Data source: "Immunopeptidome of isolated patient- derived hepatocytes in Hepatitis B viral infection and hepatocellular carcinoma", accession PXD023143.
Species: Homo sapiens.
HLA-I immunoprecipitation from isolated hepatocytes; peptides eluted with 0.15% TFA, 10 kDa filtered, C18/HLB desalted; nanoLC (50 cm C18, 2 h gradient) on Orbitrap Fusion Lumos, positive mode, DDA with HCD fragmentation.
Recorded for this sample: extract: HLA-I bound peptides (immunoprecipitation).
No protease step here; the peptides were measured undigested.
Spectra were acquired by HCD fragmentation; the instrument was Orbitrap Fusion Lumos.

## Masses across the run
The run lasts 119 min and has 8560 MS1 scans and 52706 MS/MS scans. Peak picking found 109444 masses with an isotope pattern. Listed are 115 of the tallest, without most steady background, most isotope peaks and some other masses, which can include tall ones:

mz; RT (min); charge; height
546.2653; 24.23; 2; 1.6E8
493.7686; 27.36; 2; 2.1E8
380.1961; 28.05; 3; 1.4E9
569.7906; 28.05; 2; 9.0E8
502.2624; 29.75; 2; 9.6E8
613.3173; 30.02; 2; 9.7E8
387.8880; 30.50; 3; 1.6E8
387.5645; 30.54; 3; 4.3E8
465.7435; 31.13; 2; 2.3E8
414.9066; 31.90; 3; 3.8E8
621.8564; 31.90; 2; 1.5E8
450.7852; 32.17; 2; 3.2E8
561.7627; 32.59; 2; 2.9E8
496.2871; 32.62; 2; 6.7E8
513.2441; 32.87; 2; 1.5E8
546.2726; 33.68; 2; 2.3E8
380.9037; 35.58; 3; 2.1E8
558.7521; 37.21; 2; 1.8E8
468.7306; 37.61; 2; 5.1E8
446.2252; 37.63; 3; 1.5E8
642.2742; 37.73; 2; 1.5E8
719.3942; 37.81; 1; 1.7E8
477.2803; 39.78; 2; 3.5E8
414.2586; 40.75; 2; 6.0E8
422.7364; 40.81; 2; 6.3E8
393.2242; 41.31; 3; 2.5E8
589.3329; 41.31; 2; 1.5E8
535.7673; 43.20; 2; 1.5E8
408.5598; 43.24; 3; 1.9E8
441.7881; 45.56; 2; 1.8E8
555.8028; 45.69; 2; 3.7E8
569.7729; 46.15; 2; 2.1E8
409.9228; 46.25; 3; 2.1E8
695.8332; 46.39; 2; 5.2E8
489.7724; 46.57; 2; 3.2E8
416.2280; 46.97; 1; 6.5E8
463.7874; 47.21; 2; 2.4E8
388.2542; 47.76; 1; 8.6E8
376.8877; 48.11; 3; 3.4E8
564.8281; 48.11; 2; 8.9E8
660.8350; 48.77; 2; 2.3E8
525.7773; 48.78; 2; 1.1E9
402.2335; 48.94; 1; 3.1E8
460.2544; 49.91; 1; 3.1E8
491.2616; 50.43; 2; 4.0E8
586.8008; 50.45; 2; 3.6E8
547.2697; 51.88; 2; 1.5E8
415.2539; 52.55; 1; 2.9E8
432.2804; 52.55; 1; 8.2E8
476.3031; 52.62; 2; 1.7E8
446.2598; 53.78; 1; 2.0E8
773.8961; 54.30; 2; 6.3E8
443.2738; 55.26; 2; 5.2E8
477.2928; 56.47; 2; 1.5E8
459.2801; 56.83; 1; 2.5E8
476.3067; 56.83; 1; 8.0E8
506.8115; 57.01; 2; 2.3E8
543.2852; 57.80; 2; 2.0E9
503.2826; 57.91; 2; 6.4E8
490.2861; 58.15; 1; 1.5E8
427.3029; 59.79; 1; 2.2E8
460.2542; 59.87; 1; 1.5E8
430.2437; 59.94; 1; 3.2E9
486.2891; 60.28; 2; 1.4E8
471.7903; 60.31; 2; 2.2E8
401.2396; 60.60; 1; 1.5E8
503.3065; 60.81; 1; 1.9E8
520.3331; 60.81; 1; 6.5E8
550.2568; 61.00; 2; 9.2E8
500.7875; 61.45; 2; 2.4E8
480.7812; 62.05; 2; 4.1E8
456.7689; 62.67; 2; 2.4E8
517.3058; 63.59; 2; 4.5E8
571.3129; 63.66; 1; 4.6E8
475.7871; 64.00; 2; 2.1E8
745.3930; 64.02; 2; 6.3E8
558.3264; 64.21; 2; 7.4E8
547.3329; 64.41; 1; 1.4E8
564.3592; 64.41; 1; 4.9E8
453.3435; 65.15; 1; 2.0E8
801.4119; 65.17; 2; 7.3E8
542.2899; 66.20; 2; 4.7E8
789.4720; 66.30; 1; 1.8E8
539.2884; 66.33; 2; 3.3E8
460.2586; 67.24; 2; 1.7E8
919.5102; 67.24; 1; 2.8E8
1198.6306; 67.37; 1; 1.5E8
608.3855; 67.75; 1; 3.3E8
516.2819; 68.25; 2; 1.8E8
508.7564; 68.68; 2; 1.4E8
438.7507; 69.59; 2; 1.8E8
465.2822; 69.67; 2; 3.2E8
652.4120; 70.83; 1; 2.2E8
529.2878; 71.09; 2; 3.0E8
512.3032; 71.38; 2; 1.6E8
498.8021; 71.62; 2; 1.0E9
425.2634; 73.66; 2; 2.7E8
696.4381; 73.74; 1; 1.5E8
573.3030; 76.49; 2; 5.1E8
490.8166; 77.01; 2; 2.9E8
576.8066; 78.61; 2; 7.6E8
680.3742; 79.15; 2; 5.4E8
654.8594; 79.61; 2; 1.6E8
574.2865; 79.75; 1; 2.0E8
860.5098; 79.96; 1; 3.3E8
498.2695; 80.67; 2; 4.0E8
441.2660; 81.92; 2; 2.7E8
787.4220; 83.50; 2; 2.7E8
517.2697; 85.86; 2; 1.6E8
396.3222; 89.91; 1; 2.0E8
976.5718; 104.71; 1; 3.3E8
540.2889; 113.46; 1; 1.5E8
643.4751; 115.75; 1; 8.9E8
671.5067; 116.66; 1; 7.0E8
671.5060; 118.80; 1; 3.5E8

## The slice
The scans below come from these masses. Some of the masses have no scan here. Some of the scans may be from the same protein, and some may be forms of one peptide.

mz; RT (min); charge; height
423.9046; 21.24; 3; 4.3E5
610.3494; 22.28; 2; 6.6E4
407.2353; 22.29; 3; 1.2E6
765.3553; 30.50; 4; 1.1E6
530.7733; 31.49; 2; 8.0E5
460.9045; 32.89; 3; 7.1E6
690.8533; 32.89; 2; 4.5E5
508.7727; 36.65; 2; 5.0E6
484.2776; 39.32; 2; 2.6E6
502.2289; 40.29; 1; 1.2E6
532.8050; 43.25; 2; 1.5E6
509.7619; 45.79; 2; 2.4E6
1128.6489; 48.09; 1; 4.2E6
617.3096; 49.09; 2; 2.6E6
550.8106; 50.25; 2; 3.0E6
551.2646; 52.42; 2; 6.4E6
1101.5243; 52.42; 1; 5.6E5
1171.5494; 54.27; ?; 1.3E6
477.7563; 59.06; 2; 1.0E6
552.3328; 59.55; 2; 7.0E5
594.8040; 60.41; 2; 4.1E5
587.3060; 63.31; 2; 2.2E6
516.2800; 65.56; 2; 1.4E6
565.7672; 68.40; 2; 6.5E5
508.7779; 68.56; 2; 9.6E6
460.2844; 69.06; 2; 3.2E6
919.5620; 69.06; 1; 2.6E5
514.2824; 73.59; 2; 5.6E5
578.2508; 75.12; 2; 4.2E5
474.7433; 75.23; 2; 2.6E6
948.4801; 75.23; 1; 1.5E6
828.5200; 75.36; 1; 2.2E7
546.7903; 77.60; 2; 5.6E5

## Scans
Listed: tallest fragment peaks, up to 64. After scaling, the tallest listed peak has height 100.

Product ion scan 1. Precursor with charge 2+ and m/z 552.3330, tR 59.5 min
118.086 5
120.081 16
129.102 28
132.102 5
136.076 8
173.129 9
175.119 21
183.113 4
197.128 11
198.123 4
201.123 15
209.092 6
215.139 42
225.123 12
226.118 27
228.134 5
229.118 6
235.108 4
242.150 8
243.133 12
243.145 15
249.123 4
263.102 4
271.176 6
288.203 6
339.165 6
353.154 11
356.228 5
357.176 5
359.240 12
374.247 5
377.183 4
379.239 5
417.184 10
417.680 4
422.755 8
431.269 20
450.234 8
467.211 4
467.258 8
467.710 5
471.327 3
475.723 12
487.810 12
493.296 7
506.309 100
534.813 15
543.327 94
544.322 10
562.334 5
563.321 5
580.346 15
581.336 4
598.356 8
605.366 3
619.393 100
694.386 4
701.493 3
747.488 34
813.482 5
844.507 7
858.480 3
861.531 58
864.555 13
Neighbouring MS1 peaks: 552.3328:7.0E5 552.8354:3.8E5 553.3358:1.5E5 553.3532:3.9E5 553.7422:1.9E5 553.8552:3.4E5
Proposed sequence: ELNKIFALR
Confidence: very strong
Source protein: CDK5 regulatory subunit-associated protein 2 (CDK5RAP2, Q96SN8)
Marked peaks:
imm. F 120.08
y1 175.12
a2 215.14
b2-H2O 225.12
int. LN 228.13
b2 243.13
int. NK 243.15
y2-NH3 271.18
y2 288.20
b3-H2O 339.17
int. LNK 356.23
b3 357.18
y3 359.24
y6(2+) 374.25
y7-NH3(2+) 422.76
y7(2+) 431.27
b4-H2O 467.26
y8(2+) 487.81
y4 506.31
parent-H2O(2+) 543.33
b5-H2O 580.35
b5 598.36
y5 619.39
y6 747.49
y7-NH3 844.51
y7 861.53

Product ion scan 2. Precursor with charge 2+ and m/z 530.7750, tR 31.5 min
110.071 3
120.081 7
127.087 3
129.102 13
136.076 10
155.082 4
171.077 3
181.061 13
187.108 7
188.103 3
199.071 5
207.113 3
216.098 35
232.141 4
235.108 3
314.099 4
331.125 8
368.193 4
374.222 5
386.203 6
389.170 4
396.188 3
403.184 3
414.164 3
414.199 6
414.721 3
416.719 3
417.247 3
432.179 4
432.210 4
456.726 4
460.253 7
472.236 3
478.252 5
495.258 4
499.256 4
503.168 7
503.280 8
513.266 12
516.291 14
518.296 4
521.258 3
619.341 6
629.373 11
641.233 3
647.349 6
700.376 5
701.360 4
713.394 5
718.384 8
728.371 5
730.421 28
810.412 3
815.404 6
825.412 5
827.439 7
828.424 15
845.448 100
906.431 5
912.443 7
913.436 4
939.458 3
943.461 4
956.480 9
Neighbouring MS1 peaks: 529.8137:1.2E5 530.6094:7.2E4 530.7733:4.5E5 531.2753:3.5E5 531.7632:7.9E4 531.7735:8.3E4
Proposed sequence: SQDTIRNQV
Confidence: very strong
Source protein: UBX domain-containing protein 6 (UBXN6, Q9BZV1)
Marked peaks:
a2 188.10
b2-NH3 199.07
b2 216.10
b3-NH3 314.10
b3 331.13
b4-H2O 414.16
b4 432.18
b8(2+) 472.24
y8-H2O(2+) 478.25
y4 516.29
y5 629.37
b6 701.36
y6-NH3 713.39
y6 730.42
b7 815.40
y7-H2O 827.44
y7-NH3 828.42
y7 845.45
b8 943.46
y8-NH3 956.48

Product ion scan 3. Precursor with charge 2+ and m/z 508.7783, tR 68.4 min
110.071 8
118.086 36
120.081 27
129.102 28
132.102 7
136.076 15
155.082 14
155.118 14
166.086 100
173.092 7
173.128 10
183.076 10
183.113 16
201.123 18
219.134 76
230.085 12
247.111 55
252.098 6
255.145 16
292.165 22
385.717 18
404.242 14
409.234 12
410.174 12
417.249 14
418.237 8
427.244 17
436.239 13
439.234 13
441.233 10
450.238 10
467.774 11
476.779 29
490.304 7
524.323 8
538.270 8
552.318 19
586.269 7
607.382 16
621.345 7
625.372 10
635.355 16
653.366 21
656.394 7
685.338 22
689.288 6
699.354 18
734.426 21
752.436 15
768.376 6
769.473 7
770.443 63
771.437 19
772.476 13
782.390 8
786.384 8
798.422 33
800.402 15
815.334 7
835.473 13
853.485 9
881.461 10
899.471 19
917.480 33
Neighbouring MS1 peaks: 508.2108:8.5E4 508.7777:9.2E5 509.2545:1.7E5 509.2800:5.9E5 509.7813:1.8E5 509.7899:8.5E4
Proposed sequence: VM[+15.9949]YKFLTV
Confidence: very strong
Source protein: Caveolin-2 (CAV2, P51636)
Marked peaks:
y1 118.09
imm. F 120.08
imm. Y 136.08
b2-CH4SO 183.11
y2-H2O 201.12
y2 219.13
b2 247.11
int. YK 292.17
b3 410.17
int. YKF 439.23
b7-H2O(2+) 441.23
b7(2+) 450.24
parent-CH4SO(2+) 476.78
int. KFLT 490.30
b4 538.27
int. YKFL 552.32
int. M[+15.9949]YKF 586.27
y5 607.38
b5 685.34
b6-CH4SO 734.43
y6-H2O 752.44
y6 770.44
b6 798.42
b7-CH4SO 835.47
y7-CH4SO 853.49
b7-H2O 881.46
b7 899.47
y7 917.48

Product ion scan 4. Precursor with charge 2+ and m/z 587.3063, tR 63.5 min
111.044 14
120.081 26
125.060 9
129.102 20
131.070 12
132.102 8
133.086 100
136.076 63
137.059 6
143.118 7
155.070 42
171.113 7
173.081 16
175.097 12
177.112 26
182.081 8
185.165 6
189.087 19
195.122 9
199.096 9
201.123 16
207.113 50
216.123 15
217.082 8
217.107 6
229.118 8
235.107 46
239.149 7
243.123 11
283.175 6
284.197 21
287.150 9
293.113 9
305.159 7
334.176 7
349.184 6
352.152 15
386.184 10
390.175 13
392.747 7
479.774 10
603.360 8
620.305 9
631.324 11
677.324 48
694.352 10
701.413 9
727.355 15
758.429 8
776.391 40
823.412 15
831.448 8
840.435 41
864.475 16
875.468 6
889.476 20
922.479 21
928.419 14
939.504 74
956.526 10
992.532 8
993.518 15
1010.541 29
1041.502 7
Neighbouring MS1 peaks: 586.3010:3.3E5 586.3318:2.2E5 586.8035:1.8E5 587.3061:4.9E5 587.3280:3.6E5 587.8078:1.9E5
Proposed sequence: YAVIRFNQY
Confidence: very strong
Source protein: Ethanolamine kinase 2 (ETNK2, Q9NVF9)
Marked peaks:
imm. F 120.08
imm. Y 136.08
y1 182.08
a2 207.11
b2 235.11
int. AVI 284.20
y2-NH3 293.11
b3 334.18
int. FNQ 390.18
b5 603.36
y5 727.36
y6-NH3 823.41
y6 840.44
b7 864.48
y7-NH3 922.48
y7 939.50
b8 992.53
y8-NH3 993.52
y8 1010.54

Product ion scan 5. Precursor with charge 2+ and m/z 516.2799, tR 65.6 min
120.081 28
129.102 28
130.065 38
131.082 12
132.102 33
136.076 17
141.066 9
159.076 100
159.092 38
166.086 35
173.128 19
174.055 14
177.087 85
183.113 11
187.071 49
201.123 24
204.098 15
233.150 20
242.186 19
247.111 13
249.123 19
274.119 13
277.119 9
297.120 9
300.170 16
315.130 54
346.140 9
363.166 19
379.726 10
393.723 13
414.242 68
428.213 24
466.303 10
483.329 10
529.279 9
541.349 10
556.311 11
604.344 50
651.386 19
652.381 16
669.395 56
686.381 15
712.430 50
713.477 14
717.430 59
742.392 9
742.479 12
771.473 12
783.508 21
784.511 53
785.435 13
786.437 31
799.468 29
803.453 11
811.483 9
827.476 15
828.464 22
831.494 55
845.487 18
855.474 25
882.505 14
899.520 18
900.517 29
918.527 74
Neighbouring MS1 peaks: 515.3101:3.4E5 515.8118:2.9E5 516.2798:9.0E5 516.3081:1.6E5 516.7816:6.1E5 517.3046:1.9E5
Proposed sequence: DAQLKIWSA
Confidence: very strong
Source protein: Proteasomal ATPase-associated factor 1 (PAAF1, Q9BRP4)
Marked peaks:
a2 159.08
imm. W 159.09
y2 177.09
b2 187.07
int. LK 242.19
int. WS 274.12
b3-H2O 297.12
int. IW 300.17
b3 315.13
y3 363.17
y7-H2O(2+) 414.24
b4 428.21
int. QLKI 483.33
int. LKIW 541.35
b5 556.31
y5 604.34
b6-H2O 651.39
b6 669.40
y6 717.43
y7-H2O 827.48
y7-NH3 828.46
y7 845.49
b7 855.47

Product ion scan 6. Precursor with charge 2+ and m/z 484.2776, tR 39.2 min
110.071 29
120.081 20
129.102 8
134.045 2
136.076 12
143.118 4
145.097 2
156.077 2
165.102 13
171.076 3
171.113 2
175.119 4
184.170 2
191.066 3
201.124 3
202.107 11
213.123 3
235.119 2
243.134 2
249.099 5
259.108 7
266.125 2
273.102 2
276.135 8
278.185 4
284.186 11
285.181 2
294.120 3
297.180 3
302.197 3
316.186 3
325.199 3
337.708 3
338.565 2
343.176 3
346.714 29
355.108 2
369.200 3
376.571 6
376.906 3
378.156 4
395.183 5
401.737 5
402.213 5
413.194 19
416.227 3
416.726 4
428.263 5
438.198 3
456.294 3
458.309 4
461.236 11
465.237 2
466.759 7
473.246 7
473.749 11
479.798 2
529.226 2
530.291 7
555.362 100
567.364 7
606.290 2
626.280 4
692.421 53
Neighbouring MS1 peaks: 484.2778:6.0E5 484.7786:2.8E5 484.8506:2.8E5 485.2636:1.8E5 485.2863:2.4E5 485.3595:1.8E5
Proposed sequence: FQHPARLV
Confidence: strong
Source protein: Cell division cycle and apoptosis regulator protein 1 (CCAR1, Q8IX12)
Marked peaks:
imm. H 110.07
imm. F 120.08
int. HP 235.12
b2-NH3 259.11
int. QH 266.13
b2 276.14
y5(2+) 278.19
int. PAR 325.20
y6(2+) 346.71
b6(2+) 369.20
b3-H2O 395.18
b3 413.19
y4 458.31
y5 555.36
y6 692.42

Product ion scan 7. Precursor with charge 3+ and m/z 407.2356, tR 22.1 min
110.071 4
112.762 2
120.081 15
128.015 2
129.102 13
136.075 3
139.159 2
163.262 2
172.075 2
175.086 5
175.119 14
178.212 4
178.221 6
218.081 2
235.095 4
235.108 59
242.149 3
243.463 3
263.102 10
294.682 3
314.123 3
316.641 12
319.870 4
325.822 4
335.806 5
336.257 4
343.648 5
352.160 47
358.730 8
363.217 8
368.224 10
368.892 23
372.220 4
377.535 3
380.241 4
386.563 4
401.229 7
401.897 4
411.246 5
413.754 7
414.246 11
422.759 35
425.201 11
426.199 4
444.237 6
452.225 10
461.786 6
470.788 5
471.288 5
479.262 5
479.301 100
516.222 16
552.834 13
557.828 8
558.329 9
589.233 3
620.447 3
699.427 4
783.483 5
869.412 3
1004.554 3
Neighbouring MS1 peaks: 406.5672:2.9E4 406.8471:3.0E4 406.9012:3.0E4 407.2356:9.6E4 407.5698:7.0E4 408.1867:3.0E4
Proposed sequence: DFLQKRKER
Confidence: very strong
Source protein: Transcription factor SPT20 homolog (SUPT20H, Q8NEM7)
Marked peaks:
imm. F 120.08
y1 175.12
a2 235.11
int. LQ 242.15
b2 263.10
y4(2+) 294.68
y7(3+) 319.87
y5(2+) 358.73
y8(3+) 368.89
parent-H2O(3+) 401.23
y6-H2O(2+) 413.75
y3-H2O 414.25
y6(2+) 422.76
y7-NH3(2+) 470.79
y7-NH3(2+) M+1 471.29
y7(2+) 479.30
y8(2+) 552.83
y5-NH3 699.43

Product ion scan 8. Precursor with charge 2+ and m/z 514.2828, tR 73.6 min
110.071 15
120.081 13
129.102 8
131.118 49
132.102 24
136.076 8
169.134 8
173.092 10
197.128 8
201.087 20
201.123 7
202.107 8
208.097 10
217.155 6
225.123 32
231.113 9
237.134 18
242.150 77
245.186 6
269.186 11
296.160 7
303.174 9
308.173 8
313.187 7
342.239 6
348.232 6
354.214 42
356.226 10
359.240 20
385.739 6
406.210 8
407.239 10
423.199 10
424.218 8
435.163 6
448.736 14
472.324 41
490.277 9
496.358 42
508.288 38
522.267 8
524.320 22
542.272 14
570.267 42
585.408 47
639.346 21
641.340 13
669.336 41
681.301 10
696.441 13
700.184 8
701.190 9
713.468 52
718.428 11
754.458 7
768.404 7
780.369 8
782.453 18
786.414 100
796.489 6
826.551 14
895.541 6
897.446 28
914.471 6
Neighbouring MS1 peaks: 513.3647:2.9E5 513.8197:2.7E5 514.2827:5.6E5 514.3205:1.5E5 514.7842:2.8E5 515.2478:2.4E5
Proposed sequence: LQFDGIHVV
Confidence: very strong
Source protein: F-box/WD repeat-containing protein 7 (FBXW7, Q969H0)
Marked peaks:
imm. H 110.07
imm. F 120.08
y2 217.16
b2-NH3 225.12
b2 242.15
int. GIH 308.17
y3 354.21
b7(2+) 406.21
int. GIHV 407.24
int. DGIH 423.20
y8-H2O(2+) 448.74
y5 524.32
y6 639.35
y7-H2O 768.40
y7 786.41
y8-NH3 897.45
y8 914.47

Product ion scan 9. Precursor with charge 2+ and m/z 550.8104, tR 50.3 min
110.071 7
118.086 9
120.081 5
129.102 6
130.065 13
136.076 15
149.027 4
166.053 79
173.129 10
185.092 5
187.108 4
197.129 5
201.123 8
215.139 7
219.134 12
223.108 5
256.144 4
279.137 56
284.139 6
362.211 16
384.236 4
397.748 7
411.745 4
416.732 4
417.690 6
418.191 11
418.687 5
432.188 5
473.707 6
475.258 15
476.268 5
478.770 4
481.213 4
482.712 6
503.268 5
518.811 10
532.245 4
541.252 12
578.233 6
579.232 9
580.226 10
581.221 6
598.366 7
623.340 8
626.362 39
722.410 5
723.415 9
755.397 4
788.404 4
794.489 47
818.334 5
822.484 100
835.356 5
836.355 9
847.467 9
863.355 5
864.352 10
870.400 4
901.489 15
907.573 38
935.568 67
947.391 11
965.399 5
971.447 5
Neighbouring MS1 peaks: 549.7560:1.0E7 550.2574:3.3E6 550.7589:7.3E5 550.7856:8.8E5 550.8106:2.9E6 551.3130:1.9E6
Proposed sequence: VQRLEPVIM[+15.9949]
Confidence: very strong
Source protein: 6-phosphofructo-2-kinase/fructose-2,6-bisphosphatase 2 (PFKFB2, O60825) (or a close relative)
Marked peaks:
y1 166.05
int. PV 197.13
y2-CH4SO 215.14
y2 279.14
b6(2+) 362.21
b3 384.24
b7(2+) 411.75
y4 475.26
parent-CH4SO(2+) 518.81
a5 598.37
b5 626.36
b6 723.42
a7 794.49
b7 822.48
a8 907.57
b8 935.57

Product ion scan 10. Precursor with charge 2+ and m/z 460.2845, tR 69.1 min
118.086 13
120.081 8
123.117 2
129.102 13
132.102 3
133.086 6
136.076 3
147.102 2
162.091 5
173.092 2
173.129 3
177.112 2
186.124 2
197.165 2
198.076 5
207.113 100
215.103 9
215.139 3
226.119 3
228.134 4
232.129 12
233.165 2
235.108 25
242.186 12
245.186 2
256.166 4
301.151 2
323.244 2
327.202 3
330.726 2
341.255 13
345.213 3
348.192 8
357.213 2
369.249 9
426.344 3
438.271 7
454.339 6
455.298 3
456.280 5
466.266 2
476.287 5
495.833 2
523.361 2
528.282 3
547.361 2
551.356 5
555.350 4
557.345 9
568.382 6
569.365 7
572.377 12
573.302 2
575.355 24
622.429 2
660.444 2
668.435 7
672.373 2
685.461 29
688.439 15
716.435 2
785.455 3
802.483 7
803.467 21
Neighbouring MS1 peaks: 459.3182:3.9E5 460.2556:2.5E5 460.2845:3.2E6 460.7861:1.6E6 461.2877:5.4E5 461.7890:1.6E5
Proposed sequence: SFIKVINV
Confidence: very strong
Source protein: 6-phosphofructo-2-kinase/fructose-2,6-bisphosphatase 2 (PFKFB2, O60825)
Marked peaks:
y1 118.09
imm. F 120.08
a2 207.11
y2-NH3 215.10
int. IN 228.13
y2 232.13
b2 235.11
int. IK 242.19
y3-H2O 327.20
int. IKV 341.26
y3 345.21
b3 348.19
int. IKVI 454.34
int. KVIN 455.30
b4 476.29
a5 547.36
y5-NH3 555.35
b5-H2O 557.35
y5 572.38
b5 575.36
a6 660.44
y6-NH3 668.44
y6 685.46
b6 688.44
b7-NH3 785.46
b7 802.48

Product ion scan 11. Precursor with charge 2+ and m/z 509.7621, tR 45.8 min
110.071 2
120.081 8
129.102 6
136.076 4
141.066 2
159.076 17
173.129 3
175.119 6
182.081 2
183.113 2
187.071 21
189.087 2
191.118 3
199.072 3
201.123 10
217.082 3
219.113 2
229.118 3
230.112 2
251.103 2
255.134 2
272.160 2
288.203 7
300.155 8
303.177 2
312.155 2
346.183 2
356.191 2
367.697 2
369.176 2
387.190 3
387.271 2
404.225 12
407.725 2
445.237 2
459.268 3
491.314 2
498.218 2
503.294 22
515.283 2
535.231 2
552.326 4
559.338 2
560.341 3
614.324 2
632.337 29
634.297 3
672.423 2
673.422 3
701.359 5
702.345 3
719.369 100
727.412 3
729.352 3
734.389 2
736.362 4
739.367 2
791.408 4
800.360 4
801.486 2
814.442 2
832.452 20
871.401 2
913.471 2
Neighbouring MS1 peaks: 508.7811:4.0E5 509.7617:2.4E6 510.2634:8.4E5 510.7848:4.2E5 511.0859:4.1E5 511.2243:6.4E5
Proposed sequence: DALSEVTQR
Confidence: very strong
Source protein: Kelch repeat and BTB domain-containing protein 2 (KBTBD2, Q8IY47)
Marked peaks:
a2 159.08
int. LS-CO 173.13
y1 175.12
int. LS-H2O 183.11
b2 187.07
int. SE-CO 189.09
int. SE-H2O 199.07
int. LS 201.12
int. SE 217.08
int. EV 229.12
int. TQ 230.11
a3 272.16
b3 300.16
y2 303.18
b4-H2O 369.18
b4 387.19
y3 404.23
y7-H2O(2+) 407.73
b5-H2O 498.22
y4 503.29
y5-H2O 614.32
y5 632.34
y6-H2O 701.36
y6-NH3 702.35
y6 719.37
y7-H2O 814.44
y7 832.45

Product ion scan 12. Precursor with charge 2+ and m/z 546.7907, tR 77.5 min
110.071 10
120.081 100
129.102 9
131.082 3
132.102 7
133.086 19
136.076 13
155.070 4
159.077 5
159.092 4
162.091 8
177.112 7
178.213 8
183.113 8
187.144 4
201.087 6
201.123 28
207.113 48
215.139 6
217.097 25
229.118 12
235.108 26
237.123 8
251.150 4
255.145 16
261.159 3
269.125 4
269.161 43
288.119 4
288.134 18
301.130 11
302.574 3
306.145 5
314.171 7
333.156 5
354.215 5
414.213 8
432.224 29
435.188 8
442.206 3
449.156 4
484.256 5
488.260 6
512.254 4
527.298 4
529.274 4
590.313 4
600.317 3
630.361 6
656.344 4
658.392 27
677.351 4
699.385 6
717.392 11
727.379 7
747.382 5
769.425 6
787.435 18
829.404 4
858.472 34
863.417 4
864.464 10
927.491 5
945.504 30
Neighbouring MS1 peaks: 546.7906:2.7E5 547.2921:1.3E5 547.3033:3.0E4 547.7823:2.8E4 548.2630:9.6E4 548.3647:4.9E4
Proposed sequence: FSAEIIYHL
Confidence: very strong
Source protein: Eukaryotic translation initiation factor 5B (EIF5B, O60841)
Marked peaks:
imm. H 110.07
imm. F 120.08
int. SA-CO 131.08
y1 132.10
imm. Y 136.08
int. SA 159.08
int. AE 201.09
a2 207.11
b2-H2O 217.10
b2 235.11
y2-H2O 251.15
y2 269.16
int. SAE 288.12
b3-H2O 288.13
int. YH 301.13
b3 306.15
int. AEI 314.17
y3-H2O 414.21
y3 432.22
b4 435.19
y4-H2O 527.30
y5 658.39
y6-H2O 769.43
y6 787.44
y7 858.47
y8-H2O 927.49
y8 945.50

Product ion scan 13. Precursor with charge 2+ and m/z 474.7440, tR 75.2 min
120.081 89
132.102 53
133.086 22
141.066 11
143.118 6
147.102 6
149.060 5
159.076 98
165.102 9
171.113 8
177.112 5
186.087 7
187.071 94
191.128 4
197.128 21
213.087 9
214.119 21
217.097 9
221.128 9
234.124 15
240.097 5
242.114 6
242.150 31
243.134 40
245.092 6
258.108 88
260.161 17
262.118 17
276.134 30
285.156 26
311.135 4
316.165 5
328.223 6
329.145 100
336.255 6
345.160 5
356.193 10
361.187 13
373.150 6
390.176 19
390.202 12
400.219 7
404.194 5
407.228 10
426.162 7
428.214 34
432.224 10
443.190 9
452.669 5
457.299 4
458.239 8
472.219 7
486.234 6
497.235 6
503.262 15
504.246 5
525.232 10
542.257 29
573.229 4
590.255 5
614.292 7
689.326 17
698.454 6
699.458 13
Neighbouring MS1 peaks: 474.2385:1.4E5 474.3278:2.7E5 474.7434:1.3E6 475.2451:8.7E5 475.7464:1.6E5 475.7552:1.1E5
Proposed sequence: DAAAVNFQL
Confidence: very strong
Source protein: DCN1-like protein 4 (DCUN1D4, Q92564)
Marked peaks:
imm. F 120.08
y1 132.10
int. AV-CO 143.12
a2 159.08
int. AV 171.11
b2 187.07
int. VN 214.12
int. NF-CO 234.12
b3-H2O 240.10
y2-H2O 242.15
y2-NH3 243.13
b3 258.11
y2 260.16
int. NF 262.12
int. FQ 276.13
int. AVN 285.16
b4-H2O 311.14
b4 329.15
int. AAVN 356.19
int. VNF 361.19
int. NFQ 390.18
y3-NH3 390.20
a5 400.22
y3 407.23
b5 428.21
int. AVNF 432.22
y4-H2O 503.26
y4-NH3 504.25
b6-NH3 525.23
b6 542.26
b7 689.33

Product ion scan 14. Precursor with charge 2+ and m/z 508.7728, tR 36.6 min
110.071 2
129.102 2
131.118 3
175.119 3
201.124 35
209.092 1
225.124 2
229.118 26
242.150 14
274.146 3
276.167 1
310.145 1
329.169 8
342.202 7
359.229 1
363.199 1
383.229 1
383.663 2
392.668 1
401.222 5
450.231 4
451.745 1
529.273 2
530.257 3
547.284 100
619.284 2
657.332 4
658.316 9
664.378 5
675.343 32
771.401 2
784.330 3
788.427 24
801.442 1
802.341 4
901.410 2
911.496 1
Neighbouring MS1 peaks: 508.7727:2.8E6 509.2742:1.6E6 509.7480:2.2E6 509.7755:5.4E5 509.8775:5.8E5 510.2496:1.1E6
Proposed sequence: DIIQPSSTR
Confidence: very strong
Source protein: Propionyl-CoA carboxylase beta chain, mitochondrial (PCCB, P05166)
Marked peaks:
y1 175.12
a2 201.12
b2 229.12
int. IQ 242.15
y5(2+) 274.15
y2 276.17
y6-H2O(2+) 329.17
b3 342.20
y3 363.20
y4 450.23
y5-H2O 529.27
y5-NH3 530.26
y5 547.28
y6-H2O 657.33
y6-NH3 658.32
y6 675.34
y7-NH3 771.40
y7 788.43

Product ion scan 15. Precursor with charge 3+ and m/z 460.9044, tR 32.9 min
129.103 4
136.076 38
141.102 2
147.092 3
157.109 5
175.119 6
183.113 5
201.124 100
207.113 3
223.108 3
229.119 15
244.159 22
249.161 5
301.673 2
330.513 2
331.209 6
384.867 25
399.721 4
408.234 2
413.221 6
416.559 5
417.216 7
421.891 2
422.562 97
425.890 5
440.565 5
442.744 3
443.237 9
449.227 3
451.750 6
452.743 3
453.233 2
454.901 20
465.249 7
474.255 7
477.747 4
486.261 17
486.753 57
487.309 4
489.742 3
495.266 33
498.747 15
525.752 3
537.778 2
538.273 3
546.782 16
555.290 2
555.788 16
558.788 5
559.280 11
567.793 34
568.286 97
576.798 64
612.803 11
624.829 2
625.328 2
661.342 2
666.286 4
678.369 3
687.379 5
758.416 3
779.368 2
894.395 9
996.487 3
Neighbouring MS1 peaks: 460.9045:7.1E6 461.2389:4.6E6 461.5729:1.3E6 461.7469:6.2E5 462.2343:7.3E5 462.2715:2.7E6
Proposed sequence: DLYSSGRDRVGR
Confidence: very strong
Source protein: RNA-binding motif protein, X chromosome (RBMX, P38159)
Marked peaks:
imm. Y 136.08
y1-H2O 157.11
y1 175.12
a2 201.12
b2 229.12
y4(2+) 244.16
y5(2+) 301.67
y9(3+) 330.51
y3 331.21
y10(3+) 384.87
y7-NH3(2+) 399.72
y7(2+) 408.23
y11(3+) 422.56
y8-H2O(2+) 442.74
y8-NH3(2+) 443.24
y8(2+) 451.75
parent-H2O(3+) 454.90
y9-H2O(2+) 486.26
y9-NH3(2+) 486.75
y4 487.31
y9(2+) 495.27
b9(2+) 525.75
y10-H2O(2+) 567.79
y10-NH3(2+) 568.29
y10(2+) 576.80
y11-NH3(2+) 624.83
y11-NH3(2+) M+1 625.33
b7 779.37
b8 894.40

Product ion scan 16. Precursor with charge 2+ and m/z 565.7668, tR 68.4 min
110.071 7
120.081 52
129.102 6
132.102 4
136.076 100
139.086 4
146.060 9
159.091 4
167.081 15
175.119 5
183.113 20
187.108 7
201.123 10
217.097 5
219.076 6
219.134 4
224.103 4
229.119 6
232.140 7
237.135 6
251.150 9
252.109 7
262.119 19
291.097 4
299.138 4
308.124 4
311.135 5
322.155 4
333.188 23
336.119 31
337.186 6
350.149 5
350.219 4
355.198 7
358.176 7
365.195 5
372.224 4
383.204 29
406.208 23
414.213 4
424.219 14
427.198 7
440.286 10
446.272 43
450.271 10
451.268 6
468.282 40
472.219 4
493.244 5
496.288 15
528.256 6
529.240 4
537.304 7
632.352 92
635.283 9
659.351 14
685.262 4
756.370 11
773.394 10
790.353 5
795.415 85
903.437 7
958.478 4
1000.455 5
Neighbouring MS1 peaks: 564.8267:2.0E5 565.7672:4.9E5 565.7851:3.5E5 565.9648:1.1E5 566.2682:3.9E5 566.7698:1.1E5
Proposed sequence: DGYYWITGR
Confidence: very strong
Source protein: Acetyl-coenzyme A synthetase, cytoplasmic (ACSS2, Q9NR19)
Marked peaks:
imm. Y 136.08
imm. W 159.09
y1 175.12
y2 232.14
a3 308.12
int. YW-CO 322.16
y3 333.19
b3 336.12
int. YW 350.15
y4 446.27
y5 632.35
b5 685.26
y6 795.42
y7 958.48

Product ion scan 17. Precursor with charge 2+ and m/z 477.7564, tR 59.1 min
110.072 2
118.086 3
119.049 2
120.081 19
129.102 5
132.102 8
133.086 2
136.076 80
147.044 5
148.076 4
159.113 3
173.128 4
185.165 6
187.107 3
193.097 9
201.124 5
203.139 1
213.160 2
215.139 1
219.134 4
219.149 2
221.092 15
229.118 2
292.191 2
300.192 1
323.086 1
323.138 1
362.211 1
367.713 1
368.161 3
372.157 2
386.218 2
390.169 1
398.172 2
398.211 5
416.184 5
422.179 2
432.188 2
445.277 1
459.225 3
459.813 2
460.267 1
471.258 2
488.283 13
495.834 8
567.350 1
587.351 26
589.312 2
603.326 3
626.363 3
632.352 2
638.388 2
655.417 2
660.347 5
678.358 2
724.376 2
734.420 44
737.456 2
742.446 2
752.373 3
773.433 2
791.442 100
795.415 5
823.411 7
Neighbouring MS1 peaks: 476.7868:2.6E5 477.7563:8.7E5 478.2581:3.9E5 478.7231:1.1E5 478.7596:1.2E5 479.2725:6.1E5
Proposed sequence: YGFVREAL
Confidence: very strong
Source protein: UBX domain-containing protein 6 (UBXN6, Q9BZV1)
Marked peaks:
imm. F 120.08
y1 132.10
imm. Y 136.08
a2 193.10
y2 203.14
b2 221.09
y6(2+) 367.71
b3 368.16
int. GFVR 460.27
y4-NH3 471.26
y4 488.28
y5 587.35
a6 724.38
y6 734.42
b6 752.37
y7-H2O 773.43
y7 791.44
a7 795.42
b7 823.41

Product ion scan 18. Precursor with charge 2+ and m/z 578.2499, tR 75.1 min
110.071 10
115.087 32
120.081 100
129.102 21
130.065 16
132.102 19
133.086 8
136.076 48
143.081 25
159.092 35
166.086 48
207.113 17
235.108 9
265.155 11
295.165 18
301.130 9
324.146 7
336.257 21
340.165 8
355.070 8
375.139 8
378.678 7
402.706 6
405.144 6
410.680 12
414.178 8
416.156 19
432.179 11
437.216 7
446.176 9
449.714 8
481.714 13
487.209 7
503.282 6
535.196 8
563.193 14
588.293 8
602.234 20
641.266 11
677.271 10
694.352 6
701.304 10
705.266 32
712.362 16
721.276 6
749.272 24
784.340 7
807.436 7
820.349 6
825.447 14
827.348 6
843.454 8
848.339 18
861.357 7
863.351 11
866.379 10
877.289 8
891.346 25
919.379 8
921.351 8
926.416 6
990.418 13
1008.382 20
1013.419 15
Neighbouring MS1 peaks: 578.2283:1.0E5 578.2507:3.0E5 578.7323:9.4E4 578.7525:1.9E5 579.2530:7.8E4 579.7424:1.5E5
Proposed sequence: AAM[+15.9949]DYHWVF
Confidence: very strong
Source protein: Chemerin-like receptor 1 (CMKLR1, Q99788)
Marked peaks:
imm. H 110.07
a2 115.09
imm. F 120.08
imm. Y 136.08
b2 143.08
imm. W 159.09
y1 166.09
y2 265.16
int. YH 301.13
int. HW 324.15
b4 405.14
int. DYH 416.16
b7(2+) 446.18
int. YHW 487.21
int. M[+15.9949]DYH 563.19
y4 588.29
int. DYHW 602.23
b6-CH4SO 641.27
a6 677.27
b6 705.27
b7-CH4SO 827.35
a7 863.35
y6 866.38
b7 891.35
b8-CH4SO 926.42
b8 990.42
y7 1013.42

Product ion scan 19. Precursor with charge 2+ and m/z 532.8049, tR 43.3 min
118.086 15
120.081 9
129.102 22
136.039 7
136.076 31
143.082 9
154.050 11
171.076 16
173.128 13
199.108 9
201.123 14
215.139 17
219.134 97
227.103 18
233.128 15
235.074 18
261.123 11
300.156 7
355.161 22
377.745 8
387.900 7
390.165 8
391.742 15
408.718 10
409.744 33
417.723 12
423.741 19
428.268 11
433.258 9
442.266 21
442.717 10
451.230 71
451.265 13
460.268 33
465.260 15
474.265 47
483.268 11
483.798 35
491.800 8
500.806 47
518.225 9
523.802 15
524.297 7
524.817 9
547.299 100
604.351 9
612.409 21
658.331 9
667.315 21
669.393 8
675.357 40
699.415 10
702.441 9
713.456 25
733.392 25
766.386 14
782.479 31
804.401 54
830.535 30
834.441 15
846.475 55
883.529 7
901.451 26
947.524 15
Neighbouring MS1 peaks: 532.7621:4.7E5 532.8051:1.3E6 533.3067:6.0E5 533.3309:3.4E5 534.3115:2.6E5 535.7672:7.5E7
Proposed sequence: SM[+15.9949]KKIEITV
Confidence: very strong
Source protein: TGF-beta-activated kinase 1 and MAP3K7-binding protein 3 (TAB3, Q8N5C8)
Marked peaks:
y1 118.09
b2-CH4SO 171.08
y2-H2O 201.12
y2 219.13
b2 235.07
b7(2+) 423.74
b8-H2O(2+) 465.26
b8(2+) 474.27
parent-CH4SO(2+) 500.81
parent-H2O(2+) 523.80
parent-NH3(2+) 524.30
b5 604.35
b6-CH4SO 669.39
y6 702.44
b6 733.39
b7-CH4SO 782.48
y7 830.54
b7 846.48
b8-CH4SO 883.53
b8 947.52

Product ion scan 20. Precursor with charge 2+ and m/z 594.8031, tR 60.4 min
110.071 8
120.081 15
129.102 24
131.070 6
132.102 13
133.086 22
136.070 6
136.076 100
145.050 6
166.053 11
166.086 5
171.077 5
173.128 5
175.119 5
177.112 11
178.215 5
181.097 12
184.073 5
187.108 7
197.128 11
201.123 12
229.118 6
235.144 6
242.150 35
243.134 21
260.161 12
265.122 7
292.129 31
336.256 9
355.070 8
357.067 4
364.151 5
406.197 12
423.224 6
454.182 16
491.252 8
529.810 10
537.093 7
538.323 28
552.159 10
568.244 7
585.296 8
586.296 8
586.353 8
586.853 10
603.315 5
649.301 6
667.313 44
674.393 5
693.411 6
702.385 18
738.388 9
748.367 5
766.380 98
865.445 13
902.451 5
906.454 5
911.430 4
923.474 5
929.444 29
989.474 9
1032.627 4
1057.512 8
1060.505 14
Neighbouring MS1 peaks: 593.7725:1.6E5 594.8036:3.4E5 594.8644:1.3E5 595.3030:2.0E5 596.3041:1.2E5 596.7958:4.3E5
Proposed sequence: KM[+15.9949]YEVVYQI
Confidence: very strong
Source protein: Prenylcysteine oxidase 1 (PCYOX1, Q9UHG3)
Marked peaks:
y1 132.10
imm. Y 136.08
int. EV-CO 201.12
int. EV 229.12
y2-H2O 242.15
y2-NH3 243.13
y2 260.16
int. YQ 292.13
y3-NH3 406.20
y3 423.22
int. YEVV 491.25
b4 568.24
b5-CH4SO 603.32
b5-H2O 649.30
b5 667.31
b6-CH4SO 702.39
a6 738.39
b6-H2O 748.37
b6 766.38
b7-CH4SO 865.45
b7-H2O 911.43
b7 929.44
b8 1057.51
y8 1060.51

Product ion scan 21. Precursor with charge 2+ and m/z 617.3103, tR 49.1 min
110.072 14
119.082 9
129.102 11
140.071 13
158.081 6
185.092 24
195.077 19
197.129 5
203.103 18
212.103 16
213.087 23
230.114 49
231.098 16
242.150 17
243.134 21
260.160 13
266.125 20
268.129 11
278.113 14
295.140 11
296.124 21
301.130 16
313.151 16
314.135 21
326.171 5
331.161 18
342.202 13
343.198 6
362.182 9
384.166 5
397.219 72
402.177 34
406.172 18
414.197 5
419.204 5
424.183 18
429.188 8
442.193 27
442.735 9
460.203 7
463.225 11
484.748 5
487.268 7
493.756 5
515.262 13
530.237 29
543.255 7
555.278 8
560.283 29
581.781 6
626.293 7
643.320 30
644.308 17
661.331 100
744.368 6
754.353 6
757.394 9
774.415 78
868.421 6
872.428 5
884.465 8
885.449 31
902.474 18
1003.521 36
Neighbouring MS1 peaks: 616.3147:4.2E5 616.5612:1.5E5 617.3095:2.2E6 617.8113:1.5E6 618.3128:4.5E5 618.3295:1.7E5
Proposed sequence: ETTQITYHQL
Confidence: very strong
Source protein: Acetyl-coenzyme A synthetase, cytoplasmic (ACSS2, Q9NR19)
Marked peaks:
imm. H 110.07
a2 203.10
int. TQ-H2O 212.10
b2-H2O 213.09
int. TQ 230.11
b2 231.10
y2-H2O 242.15
y2-NH3 243.13
y2 260.16
int. HQ 266.13
int. YH 301.13
int. TTQ-H2O 313.15
b3-H2O 314.14
int. TTQ 331.16
int. TQI 343.20
int. TYH-H2O 384.17
y3 397.22
int. TYH 402.18
int. YHQ 429.19
b4-H2O 442.19
y7-H2O(2+) 442.74
b4 460.20
y8-NH3(2+) 493.76
int. ITYH 515.26
int. TYHQ 530.24
y4-NH3 543.26
b5-H2O 555.28
y4 560.28
y5-H2O 643.32
y5-NH3 644.31
y5 661.33
y6-NH3 757.39
y6 774.42
y7-H2O 884.47
y7-NH3 885.45
y7 902.47
y8 1003.52

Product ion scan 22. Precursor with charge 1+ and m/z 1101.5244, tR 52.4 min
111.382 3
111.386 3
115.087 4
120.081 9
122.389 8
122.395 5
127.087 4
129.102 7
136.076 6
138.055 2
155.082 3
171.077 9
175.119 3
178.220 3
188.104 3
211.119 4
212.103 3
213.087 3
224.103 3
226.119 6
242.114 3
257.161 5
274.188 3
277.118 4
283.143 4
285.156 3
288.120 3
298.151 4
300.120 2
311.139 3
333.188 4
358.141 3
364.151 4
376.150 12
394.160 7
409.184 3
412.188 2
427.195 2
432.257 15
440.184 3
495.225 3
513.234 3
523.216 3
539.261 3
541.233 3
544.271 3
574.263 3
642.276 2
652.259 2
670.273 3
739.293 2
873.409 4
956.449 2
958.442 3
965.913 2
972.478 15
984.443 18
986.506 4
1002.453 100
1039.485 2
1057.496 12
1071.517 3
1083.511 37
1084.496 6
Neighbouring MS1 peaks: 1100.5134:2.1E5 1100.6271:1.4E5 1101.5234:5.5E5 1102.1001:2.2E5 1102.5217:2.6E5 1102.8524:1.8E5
Proposed sequence: ETYFESARV
Confidence: very strong
Source protein: Cobalamin trafficking protein CblD (MMADHC, Q9H3L0)
Marked peaks:
imm. F 120.08
imm. Y 136.08
y2 274.19
int. ESA 288.12
int. FES 364.15
b3 394.16
int. TYF 412.19
y4 432.26
int. YFE 440.18
a4 513.23
b4-H2O 523.22
b4 541.23
y5-NH3 544.27
a5 642.28
b5-H2O 652.26
b5 670.27
b6-H2O 739.29
a8 956.45
y8 972.48
b8 984.44
parent-H2O 1083.51
parent-NH3 1084.50

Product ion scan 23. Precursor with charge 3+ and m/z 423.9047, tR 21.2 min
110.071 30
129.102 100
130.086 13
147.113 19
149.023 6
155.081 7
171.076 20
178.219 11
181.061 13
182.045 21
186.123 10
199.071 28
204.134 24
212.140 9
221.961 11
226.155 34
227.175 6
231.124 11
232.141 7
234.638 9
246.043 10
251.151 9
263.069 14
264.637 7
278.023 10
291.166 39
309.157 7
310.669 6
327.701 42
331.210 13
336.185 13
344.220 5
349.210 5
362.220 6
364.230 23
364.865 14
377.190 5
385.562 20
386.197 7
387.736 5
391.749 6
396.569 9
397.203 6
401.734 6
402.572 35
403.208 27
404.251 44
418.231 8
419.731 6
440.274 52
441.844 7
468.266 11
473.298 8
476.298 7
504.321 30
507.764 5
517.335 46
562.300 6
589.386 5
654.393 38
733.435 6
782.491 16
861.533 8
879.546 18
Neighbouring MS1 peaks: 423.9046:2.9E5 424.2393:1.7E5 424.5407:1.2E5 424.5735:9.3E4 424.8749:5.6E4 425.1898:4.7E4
Proposed sequence: DM[+15.9949]KPKHLLSGK
Confidence: very strong
Source protein: GTP-binding protein 4 (GTPBP4, Q9BZE4)
Marked peaks:
imm. H 110.07
y1-H2O 129.10
y1-NH3 130.09
y1 147.11
y2-H2O 186.12
b2-CH4SO 199.07
y2 204.13
int. KP 226.16
int. LL 227.18
int. HL 251.15
b2 263.07
y3 291.17
y6(2+) 327.70
b6(2+) 377.19
y10(3+) 385.56
y7(2+) 391.75
parent-CH4SO(3+) 402.57
y4 404.25
parent-NH3(3+) 418.23
y8(2+) 440.27
int. PKHL 476.30
y9(2+) 504.32
y5 517.34
b10(2+) 562.30
int. PKHLL 589.39
y6 654.39
y7 782.49
y8-H2O 861.53
y8 879.55

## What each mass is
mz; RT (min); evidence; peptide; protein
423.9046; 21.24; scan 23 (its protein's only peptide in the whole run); DM[+15.9949]KPKHLLSGK; GTPBP4 (rests on one peptide)
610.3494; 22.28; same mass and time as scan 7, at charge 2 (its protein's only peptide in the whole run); DFLQKRKER; SUPT20H (rests on one peptide)
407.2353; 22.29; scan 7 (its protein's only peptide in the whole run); DFLQKRKER; SUPT20H (rests on one peptide)
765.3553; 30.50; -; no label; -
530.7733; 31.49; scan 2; SQDTIRNQV; UBXN6
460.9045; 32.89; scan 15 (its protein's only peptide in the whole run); DLYSSGRDRVGR; RBMX (rests on one peptide)
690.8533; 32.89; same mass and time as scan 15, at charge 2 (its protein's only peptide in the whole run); DLYSSGRDRVGR; RBMX (rests on one peptide)
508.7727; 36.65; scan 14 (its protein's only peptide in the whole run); DIIQPSSTR; PCCB (rests on one peptide)
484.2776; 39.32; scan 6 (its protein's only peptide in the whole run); FQHPARLV; CCAR1 (rests on one peptide)
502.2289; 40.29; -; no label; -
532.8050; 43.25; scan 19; SM[+15.9949]KKIEITV; TAB3
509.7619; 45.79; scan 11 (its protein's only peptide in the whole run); DALSEVTQR; KBTBD2 (rests on one peptide)
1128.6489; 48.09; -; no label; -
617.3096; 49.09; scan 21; ETTQITYHQL; ACSS2
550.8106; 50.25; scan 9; VQRLEPVIM[+15.9949]; PFKFB2 (or a close relative)
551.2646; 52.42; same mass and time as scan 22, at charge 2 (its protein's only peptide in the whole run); ETYFESARV; MMADHC (rests on one peptide)
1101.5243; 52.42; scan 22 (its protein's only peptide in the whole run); ETYFESARV; MMADHC (rests on one peptide)
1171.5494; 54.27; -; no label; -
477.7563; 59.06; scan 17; YGFVREAL; UBXN6
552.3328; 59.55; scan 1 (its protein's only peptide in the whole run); ELNKIFALR; CDK5RAP2 (rests on one peptide)
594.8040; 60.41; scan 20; KM[+15.9949]YEVVYQI; PCYOX1
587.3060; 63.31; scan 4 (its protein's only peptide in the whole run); YAVIRFNQY; ETNK2 (rests on one peptide)
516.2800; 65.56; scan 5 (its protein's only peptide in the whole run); DAQLKIWSA; PAAF1 (rests on one peptide)
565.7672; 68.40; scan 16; DGYYWITGR; ACSS2
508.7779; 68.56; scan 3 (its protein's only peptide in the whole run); VM[+15.9949]YKFLTV; CAV2 (rests on one peptide)
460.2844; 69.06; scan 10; SFIKVINV; PFKFB2
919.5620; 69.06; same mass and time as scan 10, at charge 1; SFIKVINV; PFKFB2
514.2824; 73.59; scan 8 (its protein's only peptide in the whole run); LQFDGIHVV; FBXW7 (rests on one peptide)
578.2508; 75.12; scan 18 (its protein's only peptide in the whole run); AAM[+15.9949]DYHWVF; CMKLR1 (rests on one peptide)
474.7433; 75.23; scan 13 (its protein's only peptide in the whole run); DAAAVNFQL; DCUN1D4 (rests on one peptide)
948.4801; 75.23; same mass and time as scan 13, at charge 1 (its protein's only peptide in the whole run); DAAAVNFQL; DCUN1D4 (rests on one peptide)
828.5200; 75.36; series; likely a PEG-type polymer or detergent, in a series 44.026 Da apart in neutral mass; -
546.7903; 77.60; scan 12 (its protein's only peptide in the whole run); FSAEIIYHL; EIF5B (rests on one peptide)

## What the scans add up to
- Scans 2 and 17: 2 peptides of UBX domain-containing protein 6 (UBXN6, Q9BZV1). These scans cover residues 75-83 and 363-370 of its 441 residues.
- Scans 9 and 10: 2 peptides of 6-phosphofructo-2-kinase/fructose-2,6-bisphosphatase 2 (PFKFB2, O60825). These scans cover residues 214-221 and 370-378 of its 505 residues. 1 of the peptides could also come from a close relative.
- Scans 16 and 21: 2 peptides of Acetyl-coenzyme A synthetase, cytoplasmic (ACSS2, Q9NR19). These scans cover residues 132-141 and 559-567 of its 701 residues.